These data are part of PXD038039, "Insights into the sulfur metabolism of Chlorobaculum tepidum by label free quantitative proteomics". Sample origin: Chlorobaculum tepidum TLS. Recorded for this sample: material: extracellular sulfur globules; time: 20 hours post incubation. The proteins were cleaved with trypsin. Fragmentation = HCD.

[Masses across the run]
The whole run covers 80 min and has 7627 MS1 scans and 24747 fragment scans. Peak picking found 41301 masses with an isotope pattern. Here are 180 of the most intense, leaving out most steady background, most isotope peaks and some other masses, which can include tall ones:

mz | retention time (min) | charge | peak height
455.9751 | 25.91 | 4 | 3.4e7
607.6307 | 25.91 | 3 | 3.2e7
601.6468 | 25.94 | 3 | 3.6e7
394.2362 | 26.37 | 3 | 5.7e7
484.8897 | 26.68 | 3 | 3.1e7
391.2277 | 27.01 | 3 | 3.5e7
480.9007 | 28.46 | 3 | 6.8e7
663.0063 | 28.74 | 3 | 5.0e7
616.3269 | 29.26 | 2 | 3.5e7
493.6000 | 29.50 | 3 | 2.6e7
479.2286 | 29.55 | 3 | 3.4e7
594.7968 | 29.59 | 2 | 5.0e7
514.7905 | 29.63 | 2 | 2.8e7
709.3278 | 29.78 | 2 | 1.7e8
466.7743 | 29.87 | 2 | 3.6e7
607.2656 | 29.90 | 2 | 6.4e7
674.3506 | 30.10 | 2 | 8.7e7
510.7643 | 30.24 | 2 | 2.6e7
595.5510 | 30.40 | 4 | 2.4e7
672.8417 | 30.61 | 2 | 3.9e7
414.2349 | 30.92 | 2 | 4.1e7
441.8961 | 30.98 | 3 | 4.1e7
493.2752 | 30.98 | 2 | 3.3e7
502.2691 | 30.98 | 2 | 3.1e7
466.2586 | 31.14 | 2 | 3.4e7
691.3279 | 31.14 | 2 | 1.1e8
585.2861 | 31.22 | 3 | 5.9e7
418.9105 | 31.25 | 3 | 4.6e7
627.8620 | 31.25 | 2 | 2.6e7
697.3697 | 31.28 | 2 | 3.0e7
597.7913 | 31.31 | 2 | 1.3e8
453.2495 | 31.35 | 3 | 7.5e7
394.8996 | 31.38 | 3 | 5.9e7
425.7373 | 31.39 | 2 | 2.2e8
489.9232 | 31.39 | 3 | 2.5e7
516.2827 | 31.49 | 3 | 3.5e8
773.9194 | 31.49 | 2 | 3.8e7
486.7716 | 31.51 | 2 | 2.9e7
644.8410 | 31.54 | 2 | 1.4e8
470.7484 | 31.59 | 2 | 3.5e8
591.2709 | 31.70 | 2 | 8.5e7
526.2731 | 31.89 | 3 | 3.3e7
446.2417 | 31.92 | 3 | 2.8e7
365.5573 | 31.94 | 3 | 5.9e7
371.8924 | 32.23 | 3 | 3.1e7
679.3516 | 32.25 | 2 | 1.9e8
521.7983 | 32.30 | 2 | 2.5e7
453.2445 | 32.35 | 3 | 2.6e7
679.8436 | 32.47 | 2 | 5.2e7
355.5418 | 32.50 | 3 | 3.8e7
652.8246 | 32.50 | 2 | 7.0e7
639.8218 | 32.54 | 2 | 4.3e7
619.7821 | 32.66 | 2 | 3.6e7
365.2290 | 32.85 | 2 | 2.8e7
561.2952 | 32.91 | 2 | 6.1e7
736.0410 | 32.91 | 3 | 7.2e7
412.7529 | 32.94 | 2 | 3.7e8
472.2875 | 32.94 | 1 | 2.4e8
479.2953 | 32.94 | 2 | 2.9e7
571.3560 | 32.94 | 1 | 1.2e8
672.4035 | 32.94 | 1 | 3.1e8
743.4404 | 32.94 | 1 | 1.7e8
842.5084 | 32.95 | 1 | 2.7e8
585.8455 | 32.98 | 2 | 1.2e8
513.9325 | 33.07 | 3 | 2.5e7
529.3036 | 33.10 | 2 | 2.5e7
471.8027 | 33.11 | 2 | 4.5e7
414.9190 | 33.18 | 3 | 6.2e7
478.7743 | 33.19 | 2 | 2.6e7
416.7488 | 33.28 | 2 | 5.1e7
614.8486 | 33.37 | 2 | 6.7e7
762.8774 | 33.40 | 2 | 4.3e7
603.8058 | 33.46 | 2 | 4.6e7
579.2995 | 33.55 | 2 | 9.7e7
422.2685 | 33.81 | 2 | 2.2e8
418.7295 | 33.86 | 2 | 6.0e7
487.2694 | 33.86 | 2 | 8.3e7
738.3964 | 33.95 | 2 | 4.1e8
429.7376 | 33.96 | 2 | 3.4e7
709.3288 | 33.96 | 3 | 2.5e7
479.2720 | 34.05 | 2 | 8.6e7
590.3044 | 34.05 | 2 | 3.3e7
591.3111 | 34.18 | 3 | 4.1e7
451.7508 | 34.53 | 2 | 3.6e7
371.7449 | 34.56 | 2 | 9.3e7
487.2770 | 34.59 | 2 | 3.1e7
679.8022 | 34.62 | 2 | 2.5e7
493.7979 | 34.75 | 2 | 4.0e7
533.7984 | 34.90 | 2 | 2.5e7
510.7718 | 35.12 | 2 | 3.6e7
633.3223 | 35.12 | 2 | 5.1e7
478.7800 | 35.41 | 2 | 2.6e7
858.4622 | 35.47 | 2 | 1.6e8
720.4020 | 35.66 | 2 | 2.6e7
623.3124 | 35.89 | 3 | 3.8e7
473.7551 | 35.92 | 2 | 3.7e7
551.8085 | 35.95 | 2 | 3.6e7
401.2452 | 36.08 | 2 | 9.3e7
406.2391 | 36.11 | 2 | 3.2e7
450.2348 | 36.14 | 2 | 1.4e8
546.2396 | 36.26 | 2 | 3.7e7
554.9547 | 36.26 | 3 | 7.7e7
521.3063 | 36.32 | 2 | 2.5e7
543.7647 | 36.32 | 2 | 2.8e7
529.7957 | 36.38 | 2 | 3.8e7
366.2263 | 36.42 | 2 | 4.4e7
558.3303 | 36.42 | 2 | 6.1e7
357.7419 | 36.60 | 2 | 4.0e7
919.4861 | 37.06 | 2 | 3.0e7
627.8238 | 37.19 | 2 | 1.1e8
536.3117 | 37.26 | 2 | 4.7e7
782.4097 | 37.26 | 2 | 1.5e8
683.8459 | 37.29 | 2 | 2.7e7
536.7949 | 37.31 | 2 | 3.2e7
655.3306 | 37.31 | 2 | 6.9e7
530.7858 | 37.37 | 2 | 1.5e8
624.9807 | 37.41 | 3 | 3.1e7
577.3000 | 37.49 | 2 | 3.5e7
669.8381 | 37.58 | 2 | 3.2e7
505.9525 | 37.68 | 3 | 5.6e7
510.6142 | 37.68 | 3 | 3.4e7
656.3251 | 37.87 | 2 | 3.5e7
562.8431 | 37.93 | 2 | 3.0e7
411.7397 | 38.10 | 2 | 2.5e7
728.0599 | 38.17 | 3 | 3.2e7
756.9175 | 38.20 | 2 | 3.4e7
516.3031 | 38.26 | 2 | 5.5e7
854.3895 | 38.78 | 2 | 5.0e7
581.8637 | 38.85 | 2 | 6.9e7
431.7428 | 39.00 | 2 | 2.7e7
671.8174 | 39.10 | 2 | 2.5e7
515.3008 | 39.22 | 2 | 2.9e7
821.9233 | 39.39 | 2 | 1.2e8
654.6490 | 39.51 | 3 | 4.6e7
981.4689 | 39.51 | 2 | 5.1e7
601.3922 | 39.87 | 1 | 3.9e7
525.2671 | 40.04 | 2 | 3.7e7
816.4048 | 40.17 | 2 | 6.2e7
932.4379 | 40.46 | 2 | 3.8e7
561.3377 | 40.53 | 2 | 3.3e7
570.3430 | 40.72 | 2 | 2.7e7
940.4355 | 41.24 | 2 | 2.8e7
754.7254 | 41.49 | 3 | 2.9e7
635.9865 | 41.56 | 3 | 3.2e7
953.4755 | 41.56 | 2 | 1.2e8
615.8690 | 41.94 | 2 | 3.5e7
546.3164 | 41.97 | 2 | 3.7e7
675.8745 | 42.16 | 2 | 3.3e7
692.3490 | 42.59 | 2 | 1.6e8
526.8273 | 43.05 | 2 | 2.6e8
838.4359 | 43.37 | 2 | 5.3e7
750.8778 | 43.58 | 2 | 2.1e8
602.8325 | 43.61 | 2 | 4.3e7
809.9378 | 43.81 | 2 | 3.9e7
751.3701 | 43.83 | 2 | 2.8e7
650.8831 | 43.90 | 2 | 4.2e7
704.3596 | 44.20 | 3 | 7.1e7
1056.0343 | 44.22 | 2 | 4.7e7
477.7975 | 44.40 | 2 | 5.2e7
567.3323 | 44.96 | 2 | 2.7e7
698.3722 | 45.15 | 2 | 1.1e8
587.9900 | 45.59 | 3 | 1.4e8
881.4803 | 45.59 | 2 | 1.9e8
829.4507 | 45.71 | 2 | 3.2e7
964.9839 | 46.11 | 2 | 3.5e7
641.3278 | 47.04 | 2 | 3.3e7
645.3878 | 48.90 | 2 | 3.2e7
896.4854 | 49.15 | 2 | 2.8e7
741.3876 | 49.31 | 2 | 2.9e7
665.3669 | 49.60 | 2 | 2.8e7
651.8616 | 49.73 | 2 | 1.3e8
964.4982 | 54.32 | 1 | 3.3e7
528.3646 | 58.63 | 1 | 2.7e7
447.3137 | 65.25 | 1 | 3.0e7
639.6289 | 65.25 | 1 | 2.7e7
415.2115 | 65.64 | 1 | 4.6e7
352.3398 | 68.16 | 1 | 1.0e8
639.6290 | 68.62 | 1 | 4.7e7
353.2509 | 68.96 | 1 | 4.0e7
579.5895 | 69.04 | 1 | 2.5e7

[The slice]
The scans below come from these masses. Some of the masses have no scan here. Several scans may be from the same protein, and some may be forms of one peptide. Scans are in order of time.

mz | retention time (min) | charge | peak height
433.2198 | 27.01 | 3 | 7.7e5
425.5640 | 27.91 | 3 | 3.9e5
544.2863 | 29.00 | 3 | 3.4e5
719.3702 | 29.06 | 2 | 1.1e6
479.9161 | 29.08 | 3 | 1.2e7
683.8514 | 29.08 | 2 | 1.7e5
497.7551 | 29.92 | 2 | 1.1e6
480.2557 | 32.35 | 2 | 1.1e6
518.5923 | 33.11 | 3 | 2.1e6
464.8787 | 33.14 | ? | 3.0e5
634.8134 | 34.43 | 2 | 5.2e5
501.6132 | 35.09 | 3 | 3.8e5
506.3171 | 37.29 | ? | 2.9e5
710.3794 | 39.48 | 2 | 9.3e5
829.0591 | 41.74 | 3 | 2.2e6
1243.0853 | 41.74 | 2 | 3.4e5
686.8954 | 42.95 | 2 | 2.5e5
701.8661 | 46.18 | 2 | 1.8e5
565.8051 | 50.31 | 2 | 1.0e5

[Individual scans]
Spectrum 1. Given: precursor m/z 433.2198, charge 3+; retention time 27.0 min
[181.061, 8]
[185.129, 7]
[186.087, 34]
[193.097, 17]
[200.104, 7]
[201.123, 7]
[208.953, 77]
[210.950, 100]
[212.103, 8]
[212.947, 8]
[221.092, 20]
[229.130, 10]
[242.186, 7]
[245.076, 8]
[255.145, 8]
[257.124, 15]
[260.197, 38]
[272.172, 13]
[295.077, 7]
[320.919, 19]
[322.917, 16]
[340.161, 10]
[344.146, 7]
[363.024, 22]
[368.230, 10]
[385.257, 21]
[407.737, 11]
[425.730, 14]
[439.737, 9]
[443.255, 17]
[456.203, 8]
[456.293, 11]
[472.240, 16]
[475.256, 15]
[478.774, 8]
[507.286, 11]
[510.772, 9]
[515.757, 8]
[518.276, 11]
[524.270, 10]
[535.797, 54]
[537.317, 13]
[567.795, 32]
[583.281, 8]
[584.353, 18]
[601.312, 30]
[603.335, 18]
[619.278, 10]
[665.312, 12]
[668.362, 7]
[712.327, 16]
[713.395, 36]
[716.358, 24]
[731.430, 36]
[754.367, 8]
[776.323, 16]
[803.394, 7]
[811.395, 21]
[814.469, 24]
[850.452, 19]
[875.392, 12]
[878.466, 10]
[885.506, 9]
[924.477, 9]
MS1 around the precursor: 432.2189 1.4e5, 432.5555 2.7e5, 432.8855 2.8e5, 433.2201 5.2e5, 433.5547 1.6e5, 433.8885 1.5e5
Sequence: YGGAAM(ox)KDEVLK
Certainty: high
Annotation: 535.797 (y11-CH4SO++), 260.197 (y2), 731.430 (y6), 567.795 (y11++), 814.469 (y7-CH4SO), 221.092 (b2), 603.335 (y5), 443.255 (y8-CH4SO++), 193.097 (a2), 475.256 (y8++), 875.392 (b9-CH4SO), 407.737 (y7-CH4SO++), 878.466 (y7), 885.506 (y8-CH4SO), 510.772 (y9++), 439.737 (y7++), 478.774 (y9-CH4SO++), 242.186 (y2-H2O)

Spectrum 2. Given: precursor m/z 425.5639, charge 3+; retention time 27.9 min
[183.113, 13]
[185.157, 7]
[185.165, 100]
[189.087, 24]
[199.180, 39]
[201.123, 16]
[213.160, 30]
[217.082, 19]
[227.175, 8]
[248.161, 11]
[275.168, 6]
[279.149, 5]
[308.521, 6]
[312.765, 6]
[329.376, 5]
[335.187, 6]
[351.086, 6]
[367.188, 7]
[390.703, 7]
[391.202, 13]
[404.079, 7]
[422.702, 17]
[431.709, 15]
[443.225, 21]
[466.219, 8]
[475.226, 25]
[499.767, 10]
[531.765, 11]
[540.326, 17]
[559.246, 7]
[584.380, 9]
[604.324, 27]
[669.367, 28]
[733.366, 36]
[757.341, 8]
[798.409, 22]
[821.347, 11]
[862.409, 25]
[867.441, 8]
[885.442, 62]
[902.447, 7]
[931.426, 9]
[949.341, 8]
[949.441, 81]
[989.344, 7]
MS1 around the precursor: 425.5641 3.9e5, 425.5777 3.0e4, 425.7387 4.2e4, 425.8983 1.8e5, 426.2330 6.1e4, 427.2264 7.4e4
Sequence: VLISEEGRPM(ox)K
Certainty: high
Annotation: 185.165 (a2), 949.441 (y8), 885.442 (y8-CH4SO), 199.180 (int(LI-CO)), 733.366 (y6), 213.160 (b2), 669.367 (y6-CH4SO), 604.324 (y5), 475.226 (y8++), 862.409 (y7), 189.087 (int(SE-CO)), 798.409 (y7-CH4SO), 443.225 (y8-CH4SO++), 217.082 (int(SE)), 540.326 (y5-CH4SO), 422.702 (y7-H2O++), 201.123 (int(IS)), 431.709 (y7++), 391.202 (y3), 183.113 (int(IS-H2O)), 531.765 (y9++), 499.767 (y9-CH4SO++), 931.426 (y8-H2O), 227.175 (int(LI)), 466.219 (y8-H2O++), 367.188 (y6++), 335.187 (y6-CH4SO++)

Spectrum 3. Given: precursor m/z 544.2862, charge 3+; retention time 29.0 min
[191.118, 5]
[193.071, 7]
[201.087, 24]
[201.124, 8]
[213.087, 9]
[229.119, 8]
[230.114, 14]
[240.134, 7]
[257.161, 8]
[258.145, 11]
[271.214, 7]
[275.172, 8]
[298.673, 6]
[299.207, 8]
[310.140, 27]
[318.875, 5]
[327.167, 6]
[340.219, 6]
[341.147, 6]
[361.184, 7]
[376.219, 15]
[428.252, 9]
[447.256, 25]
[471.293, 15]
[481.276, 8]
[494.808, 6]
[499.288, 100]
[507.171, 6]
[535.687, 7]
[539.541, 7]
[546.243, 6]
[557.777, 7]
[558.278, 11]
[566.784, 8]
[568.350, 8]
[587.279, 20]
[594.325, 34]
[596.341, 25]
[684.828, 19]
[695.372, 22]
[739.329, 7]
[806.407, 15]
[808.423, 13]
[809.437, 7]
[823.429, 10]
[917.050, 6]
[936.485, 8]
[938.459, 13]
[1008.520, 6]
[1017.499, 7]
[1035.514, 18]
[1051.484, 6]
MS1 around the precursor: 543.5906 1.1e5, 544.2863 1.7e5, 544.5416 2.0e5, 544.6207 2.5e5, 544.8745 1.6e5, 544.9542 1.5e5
Sequence: KVAEAPPDQTFATQK
Certainty: high
Annotation: 499.288 (b5), 594.325 (y5), 310.140 (int(PPD)), 447.256 (y4), 596.341 (b6), 201.087 (int(AE)), 695.372 (y6), 1035.514 (y9), 806.407 (y7-NH3), 471.293 (a5), 376.219 (y3), 230.114 (int(QT)), 808.423 (b8), 938.459 (y8), 258.145 (y2-NH3), 558.278 (y10-NH3++), 823.429 (y7), 213.087 (int(PD)), 428.252 (b4), 566.784 (y10++), 936.485 (b9), 568.350 (a6), 299.207 (b3), 275.172 (y2), 257.161 (y2-H2O), 481.276 (b5-H2O), 1017.499 (y9-H2O), 557.777 (y10-H2O++), 271.214 (a3), 298.673 (b6++), 341.147 (int(PDQ))

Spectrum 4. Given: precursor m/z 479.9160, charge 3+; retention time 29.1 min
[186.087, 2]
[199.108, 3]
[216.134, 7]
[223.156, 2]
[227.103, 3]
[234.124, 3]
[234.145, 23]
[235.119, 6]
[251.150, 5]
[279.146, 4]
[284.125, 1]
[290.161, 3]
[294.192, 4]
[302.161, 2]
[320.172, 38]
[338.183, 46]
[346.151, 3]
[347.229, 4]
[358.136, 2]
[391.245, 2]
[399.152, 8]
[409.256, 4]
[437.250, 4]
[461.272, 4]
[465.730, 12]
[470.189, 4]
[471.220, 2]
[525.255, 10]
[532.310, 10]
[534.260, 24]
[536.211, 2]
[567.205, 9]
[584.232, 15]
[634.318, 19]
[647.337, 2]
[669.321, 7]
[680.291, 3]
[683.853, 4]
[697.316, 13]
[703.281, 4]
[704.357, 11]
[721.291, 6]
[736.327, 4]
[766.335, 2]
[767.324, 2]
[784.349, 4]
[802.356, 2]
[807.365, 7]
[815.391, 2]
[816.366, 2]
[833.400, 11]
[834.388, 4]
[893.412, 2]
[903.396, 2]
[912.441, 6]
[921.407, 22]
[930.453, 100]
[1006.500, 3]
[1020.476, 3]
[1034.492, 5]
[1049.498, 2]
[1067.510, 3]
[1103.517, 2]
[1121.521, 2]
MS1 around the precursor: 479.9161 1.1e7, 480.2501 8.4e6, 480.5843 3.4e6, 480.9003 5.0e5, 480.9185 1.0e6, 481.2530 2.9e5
Sequence: AVSIHPEGDANISK
Certainty: high
Annotation: 930.453 (y9), 338.183 (int(SIH)), 320.172 (int(SIH-H2O)), 534.260 (y10++), 234.145 (y2), 634.318 (y12++), 584.232 (int(PEGDAN)), 465.730 (y9++), 704.357 (y7), 833.400 (y8), 525.255 (y10-H2O++), 532.310 (y5), 399.152 (int(PEGD)), 216.134 (y2-H2O), 912.441 (y9-H2O), 235.119 (int(HP)), 251.150 (int(IH)), 461.272 (y4), 683.853 (y13++), 347.229 (y3), 470.189 (int(PEGDA)), 437.250 (int(VSIH)), 1067.510 (y10), 227.103 (int(PE)), 199.108 (int(PE-CO)), 358.136 (int(GDAN)), 815.391 (y8-H2O), 186.087 (int(AN)), 647.337 (y6), 223.156 (int(IH-CO)), 816.366 (y8-NH3), 1049.498 (y10-H2O), 284.125 (int(PEG))

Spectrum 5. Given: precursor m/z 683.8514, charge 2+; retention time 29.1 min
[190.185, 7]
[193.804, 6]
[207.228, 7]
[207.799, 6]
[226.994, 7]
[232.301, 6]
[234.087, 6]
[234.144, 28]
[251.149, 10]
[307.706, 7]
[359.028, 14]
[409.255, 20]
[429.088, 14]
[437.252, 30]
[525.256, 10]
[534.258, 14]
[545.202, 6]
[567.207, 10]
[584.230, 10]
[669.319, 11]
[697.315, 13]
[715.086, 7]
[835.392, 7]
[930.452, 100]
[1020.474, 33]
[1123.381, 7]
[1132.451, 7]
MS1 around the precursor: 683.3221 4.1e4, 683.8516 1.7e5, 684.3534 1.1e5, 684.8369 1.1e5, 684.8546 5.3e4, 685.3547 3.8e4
Against scan 4, this peptide measures about 71.04 Da lighter. The two peak together, so the shorter may have broken off the longer in the ion source. The peaks in common include scan 4's y2, y9 and y10++.
Sequence: VSIHPEGDANISK
Certainty: fairly high
Annotation: 930.452 (y9), 1020.474 (b10), 437.252 (b4), 234.144 (y2), 409.255 (a4), 534.258 (y10++), 584.230 (int(PEGDAN)), 525.256 (y10-H2O++), 251.149 (int(IH)), 835.392 (b8)

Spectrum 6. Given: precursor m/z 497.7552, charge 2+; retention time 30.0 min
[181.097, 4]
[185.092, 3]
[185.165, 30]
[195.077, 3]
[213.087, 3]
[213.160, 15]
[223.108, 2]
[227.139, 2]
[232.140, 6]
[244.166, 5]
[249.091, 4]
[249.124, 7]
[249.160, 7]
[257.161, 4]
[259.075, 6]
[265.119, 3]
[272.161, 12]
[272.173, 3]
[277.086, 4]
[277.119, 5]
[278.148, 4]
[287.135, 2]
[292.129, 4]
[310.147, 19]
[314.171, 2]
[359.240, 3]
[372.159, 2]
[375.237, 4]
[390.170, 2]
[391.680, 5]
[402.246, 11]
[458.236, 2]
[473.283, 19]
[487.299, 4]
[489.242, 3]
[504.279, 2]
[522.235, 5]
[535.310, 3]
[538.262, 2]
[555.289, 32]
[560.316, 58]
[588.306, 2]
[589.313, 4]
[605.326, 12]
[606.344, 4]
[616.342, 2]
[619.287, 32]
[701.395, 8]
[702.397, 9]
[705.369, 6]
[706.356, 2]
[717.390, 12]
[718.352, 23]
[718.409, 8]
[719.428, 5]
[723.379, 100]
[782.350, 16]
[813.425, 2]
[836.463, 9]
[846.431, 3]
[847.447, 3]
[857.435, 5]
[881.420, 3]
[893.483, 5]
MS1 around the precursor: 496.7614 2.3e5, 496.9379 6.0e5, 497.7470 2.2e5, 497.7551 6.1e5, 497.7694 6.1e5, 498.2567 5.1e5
Sequence: LVYPEM(ox)AR
Certainty: high
Annotation: 555.289 (y5-CH4SO), 619.287 (y5), 185.165 (a2), 718.352 (y6-CH4SO), 310.147 (y5++), 782.350 (y6), 213.160 (b2), 391.680 (y6++), 522.235 (y4), 278.148 (y5-CH4SO++), 489.242 (precursor-NH3++), 881.420 (y7), 458.236 (y4-CH4SO), 390.170 (int(YPE)), 372.159 (int(YPE-H2O))
Probable co-eluting peptide: TGIYSAGAVR (2+), giving 272.161 (b3), 402.246 (y4), 473.283 (y5), 560.316 (y6), 723.379 (y7), 836.463 (y8), 893.483 (y9)

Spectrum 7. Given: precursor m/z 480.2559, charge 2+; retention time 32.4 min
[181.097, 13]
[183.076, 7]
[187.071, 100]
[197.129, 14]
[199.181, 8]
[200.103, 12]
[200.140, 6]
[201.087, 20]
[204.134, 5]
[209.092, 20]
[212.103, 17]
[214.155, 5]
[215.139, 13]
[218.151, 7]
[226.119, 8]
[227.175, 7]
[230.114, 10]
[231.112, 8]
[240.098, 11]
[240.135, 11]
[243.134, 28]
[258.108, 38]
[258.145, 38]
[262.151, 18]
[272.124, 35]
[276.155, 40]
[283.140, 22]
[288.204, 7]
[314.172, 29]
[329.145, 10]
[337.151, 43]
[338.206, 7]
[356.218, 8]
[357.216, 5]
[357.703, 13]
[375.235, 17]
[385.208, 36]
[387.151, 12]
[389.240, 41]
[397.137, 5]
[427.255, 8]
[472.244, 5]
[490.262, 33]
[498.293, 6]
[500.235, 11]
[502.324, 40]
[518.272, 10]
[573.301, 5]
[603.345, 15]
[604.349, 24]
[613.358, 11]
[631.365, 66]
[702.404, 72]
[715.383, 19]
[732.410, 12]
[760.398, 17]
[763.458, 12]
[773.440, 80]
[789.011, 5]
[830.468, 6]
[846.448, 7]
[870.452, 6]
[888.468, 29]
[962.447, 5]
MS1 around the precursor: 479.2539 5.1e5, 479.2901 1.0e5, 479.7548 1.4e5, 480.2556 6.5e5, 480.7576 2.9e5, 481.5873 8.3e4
Sequence: ADAAELIEK
Certainty: high
Annotation: 187.071 (b2), 773.440 (y7), 702.404 (y6), 631.365 (y5), 389.240 (y3), 276.155 (y2), 502.324 (y4), 258.145 (y2-H2O), 258.108 (b3), 385.208 (int(AAEL)), 272.124 (int(AAE)), 888.468 (y8), 314.172 (int(AEL)), 243.134 (int(EL)), 201.087 (int(AE)), 215.139 (int(EL-CO)), 387.151 (int(DAAE)), 613.358 (y5-H2O), 240.098 (b3-H2O), 230.114 (a3), 329.145 (b4), 427.255 (int(AELI)), 199.181 (int(LI-CO)), 356.218 (int(ELI)), 183.076 (int(AE-H2O)), 227.175 (int(LI)), 338.206 (int(ELI-H2O)), 870.452 (y8-H2O)

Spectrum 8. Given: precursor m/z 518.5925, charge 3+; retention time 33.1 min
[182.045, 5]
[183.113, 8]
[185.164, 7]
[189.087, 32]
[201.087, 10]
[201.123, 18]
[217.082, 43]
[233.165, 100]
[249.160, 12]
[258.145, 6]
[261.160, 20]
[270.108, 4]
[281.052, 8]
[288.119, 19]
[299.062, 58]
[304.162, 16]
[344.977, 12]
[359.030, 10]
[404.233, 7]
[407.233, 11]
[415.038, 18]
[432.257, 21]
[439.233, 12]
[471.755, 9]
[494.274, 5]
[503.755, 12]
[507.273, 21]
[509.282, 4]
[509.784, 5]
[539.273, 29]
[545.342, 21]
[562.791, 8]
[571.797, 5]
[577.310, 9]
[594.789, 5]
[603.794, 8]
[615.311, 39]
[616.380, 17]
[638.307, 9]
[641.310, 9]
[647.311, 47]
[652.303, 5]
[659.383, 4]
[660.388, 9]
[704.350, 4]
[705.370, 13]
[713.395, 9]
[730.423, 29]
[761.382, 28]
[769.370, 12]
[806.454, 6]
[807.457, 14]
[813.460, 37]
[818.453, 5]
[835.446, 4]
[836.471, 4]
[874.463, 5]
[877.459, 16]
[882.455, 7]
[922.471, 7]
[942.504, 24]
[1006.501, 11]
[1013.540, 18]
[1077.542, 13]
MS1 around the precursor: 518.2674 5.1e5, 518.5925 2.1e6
Sequence: FLSEAEM(ox)NALKER
Certainty: high
Annotation: 233.165 (a2), 647.311 (y11++), 615.311 (y11-CH4SO++), 813.460 (y7-CH4SO), 730.423 (y6), 539.273 (y9++), 942.504 (y8-CH4SO), 432.257 (y3), 507.273 (y9-CH4SO++), 545.342 (y4), 261.160 (b2), 288.119 (int(SEA)), 1013.540 (y9-CH4SO), 616.380 (y5), 304.162 (y2), 877.459 (y7), 1077.542 (y9), 503.755 (y8++), 439.233 (y7++), 407.233 (y7-CH4SO++), 1006.501 (y8), 713.395 (y6-NH3), 471.755 (y8-CH4SO++), 638.307 (y11-H2O++), 603.794 (y10++), 594.789 (y10-H2O++), 571.797 (y10-CH4SO++), 270.108 (int(SEA-H2O))
Probable co-eluting peptide: GPIQM(ox)TFAR (2+), giving 494.274 (y4), 641.310 (y5), 769.370 (y6), 882.455 (y7)

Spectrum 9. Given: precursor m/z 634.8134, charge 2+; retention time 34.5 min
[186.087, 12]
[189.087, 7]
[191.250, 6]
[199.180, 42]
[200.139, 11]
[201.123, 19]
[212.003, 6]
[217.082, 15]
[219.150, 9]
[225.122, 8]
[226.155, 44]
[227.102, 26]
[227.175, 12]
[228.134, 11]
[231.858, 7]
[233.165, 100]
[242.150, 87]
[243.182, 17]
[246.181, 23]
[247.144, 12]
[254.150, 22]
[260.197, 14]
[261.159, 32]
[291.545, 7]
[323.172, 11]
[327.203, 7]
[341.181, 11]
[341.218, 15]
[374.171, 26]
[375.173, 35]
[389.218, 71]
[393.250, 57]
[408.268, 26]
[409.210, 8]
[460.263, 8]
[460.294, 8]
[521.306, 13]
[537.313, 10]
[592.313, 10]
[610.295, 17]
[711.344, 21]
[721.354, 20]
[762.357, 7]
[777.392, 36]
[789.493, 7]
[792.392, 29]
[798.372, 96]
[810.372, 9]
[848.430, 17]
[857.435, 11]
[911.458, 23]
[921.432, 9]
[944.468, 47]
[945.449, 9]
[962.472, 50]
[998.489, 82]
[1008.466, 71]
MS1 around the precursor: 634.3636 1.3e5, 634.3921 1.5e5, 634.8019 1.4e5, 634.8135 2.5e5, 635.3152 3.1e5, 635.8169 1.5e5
Compared with scan 8, this peptide measures about 285.14 Da lighter. Recurring here: scan 8's b2. Shifted by that mass: scan 8's y4 to 260.197 (y2 here), y7 to 592.313 (y5 here), y8 to 721.354 (y6 here), y9 to 792.392 (y7 here).
Sequence: FLSEAEM(ox)NALK
Certainty: high
Annotation: 233.165 (a2), 1008.466 (y9), 944.468 (y9-CH4SO), 261.159 (b2), 792.392 (y7), 721.354 (y6), 260.197 (y2), 857.435 (y8-CH4SO), 592.313 (y5), 921.432 (y8)

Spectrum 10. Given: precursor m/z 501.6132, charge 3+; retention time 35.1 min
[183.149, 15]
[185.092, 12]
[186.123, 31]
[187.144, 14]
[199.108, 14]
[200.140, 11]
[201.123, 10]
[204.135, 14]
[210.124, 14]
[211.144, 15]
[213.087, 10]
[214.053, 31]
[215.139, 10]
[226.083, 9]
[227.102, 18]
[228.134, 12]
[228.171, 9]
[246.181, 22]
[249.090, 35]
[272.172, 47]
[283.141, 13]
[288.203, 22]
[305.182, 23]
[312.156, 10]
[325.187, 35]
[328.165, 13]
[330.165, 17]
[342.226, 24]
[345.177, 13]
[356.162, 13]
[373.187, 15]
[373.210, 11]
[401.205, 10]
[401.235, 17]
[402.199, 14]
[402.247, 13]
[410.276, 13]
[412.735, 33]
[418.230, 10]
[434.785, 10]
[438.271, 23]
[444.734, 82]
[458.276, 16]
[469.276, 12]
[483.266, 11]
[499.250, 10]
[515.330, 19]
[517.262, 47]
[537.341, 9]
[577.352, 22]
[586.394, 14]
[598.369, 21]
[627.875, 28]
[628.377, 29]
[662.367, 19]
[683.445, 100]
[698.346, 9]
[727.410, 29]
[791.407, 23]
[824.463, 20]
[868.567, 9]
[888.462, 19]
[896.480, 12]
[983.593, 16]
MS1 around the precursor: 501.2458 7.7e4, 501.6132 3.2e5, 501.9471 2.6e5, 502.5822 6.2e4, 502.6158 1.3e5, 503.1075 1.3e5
Sequence: TM(ox)TGLDGKPLNIVK
Certainty: high
Annotation: 683.445 (y6), 249.090 (b2), 325.187 (int(PLN)), 628.377 (y12++ 13C), 627.875 (y12++), 342.226 (y6++), 438.271 (int(PLNI)), 246.181 (y2), 577.352 (y11++), 983.593 (y9), 586.394 (y5), 185.092 (b2-CH4SO), 434.785 (y8++), 868.567 (y8), 537.341 (int(PLNIV)), 228.171 (y2-H2O)
Probable co-eluting peptide: LPEM(ox)LLNR (2+), giving 211.144 (b2), 402.247 (y3), 515.330 (y4), 662.367 (y5), 791.407 (y6), 888.462 (y7)

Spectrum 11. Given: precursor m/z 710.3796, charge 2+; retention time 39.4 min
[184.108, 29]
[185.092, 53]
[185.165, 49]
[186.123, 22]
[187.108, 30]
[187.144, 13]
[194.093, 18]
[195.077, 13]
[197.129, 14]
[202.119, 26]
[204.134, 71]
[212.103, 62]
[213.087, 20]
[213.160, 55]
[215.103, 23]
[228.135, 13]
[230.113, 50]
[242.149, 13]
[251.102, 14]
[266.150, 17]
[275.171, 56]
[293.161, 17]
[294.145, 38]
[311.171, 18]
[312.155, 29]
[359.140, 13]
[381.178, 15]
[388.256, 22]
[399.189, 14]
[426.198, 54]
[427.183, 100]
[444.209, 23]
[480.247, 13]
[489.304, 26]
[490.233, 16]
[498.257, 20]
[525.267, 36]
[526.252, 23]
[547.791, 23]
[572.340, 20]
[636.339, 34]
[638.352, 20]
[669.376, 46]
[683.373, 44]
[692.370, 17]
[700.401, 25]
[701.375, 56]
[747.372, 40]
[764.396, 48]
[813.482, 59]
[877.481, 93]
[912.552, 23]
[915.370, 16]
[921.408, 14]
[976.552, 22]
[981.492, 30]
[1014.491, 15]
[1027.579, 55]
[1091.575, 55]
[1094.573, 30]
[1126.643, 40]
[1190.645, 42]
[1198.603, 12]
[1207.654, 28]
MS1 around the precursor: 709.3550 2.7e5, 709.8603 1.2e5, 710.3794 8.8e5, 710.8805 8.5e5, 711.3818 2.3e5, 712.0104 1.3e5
Sequence: QTVDVIQM(ox)TLAGK
Certainty: high
Annotation: 427.183 (b4-NH3), 877.481 (y8), 204.134 (y2), 212.103 (b2-H2O), 813.482 (y8-CH4SO), 275.171 (y3), 701.375 (precursor-H2O++), 1091.575 (y10), 1027.579 (y10-CH4SO), 213.160 (int(VI)), 426.198 (b4-H2O), 230.113 (b2), 185.165 (int(VI-CO)), 764.396 (y7), 1190.645 (y11), 747.372 (y7-NH3), 1126.643 (y11-CH4SO), 525.267 (b5-H2O), 636.339 (y6), 187.108 (y2-NH3), 312.155 (b3-NH3), 489.304 (y5), 202.119 (a2), 700.401 (y7-CH4SO), 215.103 (int(VD)), 526.252 (b5-NH3), 444.209 (b4), 912.552 (y9-CH4SO), 388.256 (y4), 976.552 (y9), 186.123 (y2-H2O), 213.087 (b2-NH3), 638.352 (b6-H2O), 572.340 (y6-CH4SO), 311.171 (b3-H2O), 490.233 (int(IQM(ox)T)), 1014.491 (b9-H2O), 242.149 (int(IQ)), 1198.603 (b11-H2O)

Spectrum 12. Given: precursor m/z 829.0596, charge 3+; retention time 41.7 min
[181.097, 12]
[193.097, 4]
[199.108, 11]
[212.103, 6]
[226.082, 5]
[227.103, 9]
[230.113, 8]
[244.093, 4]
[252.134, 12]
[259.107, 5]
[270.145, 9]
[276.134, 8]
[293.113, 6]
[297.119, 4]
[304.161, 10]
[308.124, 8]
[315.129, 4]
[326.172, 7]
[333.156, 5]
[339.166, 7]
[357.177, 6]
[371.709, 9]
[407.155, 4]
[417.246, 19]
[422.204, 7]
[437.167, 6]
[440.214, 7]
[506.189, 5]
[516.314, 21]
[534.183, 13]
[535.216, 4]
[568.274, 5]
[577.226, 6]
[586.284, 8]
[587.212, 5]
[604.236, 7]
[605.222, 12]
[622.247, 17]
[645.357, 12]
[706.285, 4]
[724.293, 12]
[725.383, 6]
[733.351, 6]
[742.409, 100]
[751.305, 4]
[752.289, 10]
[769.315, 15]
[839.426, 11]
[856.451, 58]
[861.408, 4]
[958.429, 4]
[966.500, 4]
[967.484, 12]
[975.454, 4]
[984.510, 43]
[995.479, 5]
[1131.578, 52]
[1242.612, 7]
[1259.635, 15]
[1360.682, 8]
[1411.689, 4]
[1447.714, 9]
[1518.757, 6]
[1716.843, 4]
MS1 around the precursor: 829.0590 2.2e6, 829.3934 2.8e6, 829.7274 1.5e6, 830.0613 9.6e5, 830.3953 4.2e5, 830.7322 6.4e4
Sequence: SGYENAFPTASTQFQNPEVLER
Certainty: high
Annotation: 742.409 (y6), 856.451 (y7), 1131.578 (y9), 984.510 (y8), 516.314 (y4), 417.246 (y3), 622.247 (b6), 769.315 (b7), 1259.635 (y10), 534.183 (b5-NH3), 252.134 (int(PTA-H2O)), 605.222 (b6-NH3), 645.357 (y5), 181.097 (int(PT-H2O)), 967.484 (y8-NH3), 839.426 (y7-NH3), 199.108 (int(PT)), 304.161 (y2), 752.289 (b7-NH3), 1447.714 (y12), 227.103 (int(PE)), 371.709 (y6++), 270.145 (int(PTA)), 276.134 (int(QF)), 1360.682 (y11), 586.284 (int(PTASTQ)), 230.113 (int(TQ)), 308.124 (b3), 326.172 (int(PEV)), 1242.612 (y10-NH3), 604.236 (b6-H2O), 440.214 (int(NPEV)), 1518.757 (y13), 357.177 (int(PTAS)), 293.113 (int(YE)), 212.103 (int(NP)), 725.383 (y6-NH3), 437.167 (b4), 333.156 (int(NAF)), 226.082 (int(EN-H2O)), 966.500 (y8-H2O), 407.155 (int(YEN)), 297.119 (int(ENA-H2O)), 751.305 (b7-H2O), 315.129 (int(ENA)), 244.093 (int(EN)), 1716.843 (y15)

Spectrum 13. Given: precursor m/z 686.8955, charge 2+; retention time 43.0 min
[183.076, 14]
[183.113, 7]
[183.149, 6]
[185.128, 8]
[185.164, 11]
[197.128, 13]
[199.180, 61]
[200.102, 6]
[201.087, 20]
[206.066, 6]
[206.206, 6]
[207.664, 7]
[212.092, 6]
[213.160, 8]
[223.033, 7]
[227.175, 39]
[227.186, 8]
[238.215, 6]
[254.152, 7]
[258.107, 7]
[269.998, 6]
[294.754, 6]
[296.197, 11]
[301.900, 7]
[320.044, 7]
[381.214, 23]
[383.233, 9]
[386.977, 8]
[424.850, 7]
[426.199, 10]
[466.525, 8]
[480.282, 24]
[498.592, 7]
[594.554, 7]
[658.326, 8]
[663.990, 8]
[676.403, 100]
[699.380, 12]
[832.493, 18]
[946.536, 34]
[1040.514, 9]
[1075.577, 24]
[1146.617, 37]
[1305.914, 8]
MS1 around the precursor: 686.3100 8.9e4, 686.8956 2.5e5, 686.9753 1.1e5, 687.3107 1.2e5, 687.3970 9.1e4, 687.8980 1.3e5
Sequence: LLAENGVPVVSFK
Certainty: high
Annotation: 676.403 (y6), 199.180 (a2), 227.175 (b2), 1146.617 (y11), 946.536 (y9), 480.282 (y4), 1075.577 (y10), 381.214 (y3), 201.087 (int(AE)), 832.493 (y8), 183.076 (int(AE-H2O)), 197.128 (int(VP)), 296.197 (int(VPV)), 185.128 (int(LA)), 254.152 (int(GVP))

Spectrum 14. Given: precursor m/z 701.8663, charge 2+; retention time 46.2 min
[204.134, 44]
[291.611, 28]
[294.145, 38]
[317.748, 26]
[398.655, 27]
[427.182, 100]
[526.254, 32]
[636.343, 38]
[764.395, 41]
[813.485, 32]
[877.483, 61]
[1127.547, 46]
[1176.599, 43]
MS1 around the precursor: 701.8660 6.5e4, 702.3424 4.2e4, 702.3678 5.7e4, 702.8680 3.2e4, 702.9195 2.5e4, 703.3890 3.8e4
Compared with scan 11, this peptide measures about 17.03 Da lighter. The peaks in common include scan 11's y2, y6, y7 and y8. Moved by the same mass: scan 11's b4 to 427.182.
Sequence: (pyro)-QTVDVIQM(ox)TLAGK
Certainty: fairly high
Annotation: 427.182 (b4), 877.483 (y8), 204.134 (y2), 764.395 (y7), 636.343 (y6), 294.145 (b3-H2O), 526.254 (b5), 813.485 (y8-CH4SO)

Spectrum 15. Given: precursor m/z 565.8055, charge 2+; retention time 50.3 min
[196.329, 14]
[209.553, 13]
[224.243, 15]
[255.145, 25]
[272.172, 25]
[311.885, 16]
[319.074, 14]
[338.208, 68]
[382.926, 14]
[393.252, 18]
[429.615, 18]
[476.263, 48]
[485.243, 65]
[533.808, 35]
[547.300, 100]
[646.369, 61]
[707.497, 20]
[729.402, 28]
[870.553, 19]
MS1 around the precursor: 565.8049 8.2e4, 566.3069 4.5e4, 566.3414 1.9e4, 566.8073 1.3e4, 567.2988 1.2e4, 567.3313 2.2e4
Sequence: (pyro)-QLLM(ox)VAGFPR
Certainty: high
Annotation: 547.300 (y5), 338.208 (b3), 485.243 (b4), 646.369 (y6), 476.263 (y4), 533.808 (precursor-CH4SO++), 729.402 (y7-CH4SO), 255.145 (y2-NH3), 272.172 (y2)

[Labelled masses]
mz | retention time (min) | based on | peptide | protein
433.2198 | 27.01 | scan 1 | YGGAAM(ox)KDEVLK | argB
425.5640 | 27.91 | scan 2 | VLISEEGRPM(ox)K | TonB family protein (Q8KC43)
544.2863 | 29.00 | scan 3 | KVAEAPPDQTFATQK | TonB family protein (Q8KC43)
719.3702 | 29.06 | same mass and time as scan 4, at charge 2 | AVSIHPEGDANISK | Sulfide-quinone reductase, putative (Q8KG51)
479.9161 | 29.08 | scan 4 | AVSIHPEGDANISK | Sulfide-quinone reductase, putative (Q8KG51)
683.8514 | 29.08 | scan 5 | VSIHPEGDANISK | Sulfide-quinone reductase, putative (Q8KG51)
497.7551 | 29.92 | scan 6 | LVYPEM(ox)AR | TonB family protein (Q8KC43)
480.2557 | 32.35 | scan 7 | ADAAELIEK | argB
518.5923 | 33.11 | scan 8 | FLSEAEM(ox)NALKER | aspS
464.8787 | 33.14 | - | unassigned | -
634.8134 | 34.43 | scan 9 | FLSEAEM(ox)NALK | aspS
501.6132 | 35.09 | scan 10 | TM(ox)TGLDGKPLNIVK | Agmatine deiminase (Q8KCB6)
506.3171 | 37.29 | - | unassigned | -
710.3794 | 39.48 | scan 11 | QTVDVIQM(ox)TLAGK | argB
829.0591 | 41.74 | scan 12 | SGYENAFPTASTQFQNPEVLER | Polysulfide reductase, subunit B, putative (Q8KAC2)
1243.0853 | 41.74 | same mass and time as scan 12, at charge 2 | SGYENAFPTASTQFQNPEVLER | Polysulfide reductase, subunit B, putative (Q8KAC2)
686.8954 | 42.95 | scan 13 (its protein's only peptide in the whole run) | LLAENGVPVVSFK | dsrN (rests on one peptide)
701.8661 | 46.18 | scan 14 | (pyro)-QTVDVIQM(ox)TLAGK | argB
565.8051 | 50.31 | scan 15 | (pyro)-QLLM(ox)VAGFPR | aspS

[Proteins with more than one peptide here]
- Scans 1, 7, 11 and 14: 3 peptides of Acetylglutamate kinase (argB, P59297). These scans cover residues 21-32, 82-94 and 212-220 of its 285 residues.
- Scans 2, 3 and 6: 3 peptides of TonB family protein (CT1583, Q8KC43). These scans cover residues 129-143, 186-193 and 205-215 of its 267 residues.
- Scans 4 and 5: 2 peptides of Sulfide-quinone reductase, putative (CT0117, Q8KG51). These scans cover residues 78-91 of its 485 residues.
- Scans 8, 9 and 15: 3 peptides of Aspartate--tRNA(Asp/Asn) ligase (aspS, Q8KCT7). These scans cover residues 215-224 and 384-396 of its 603 residues.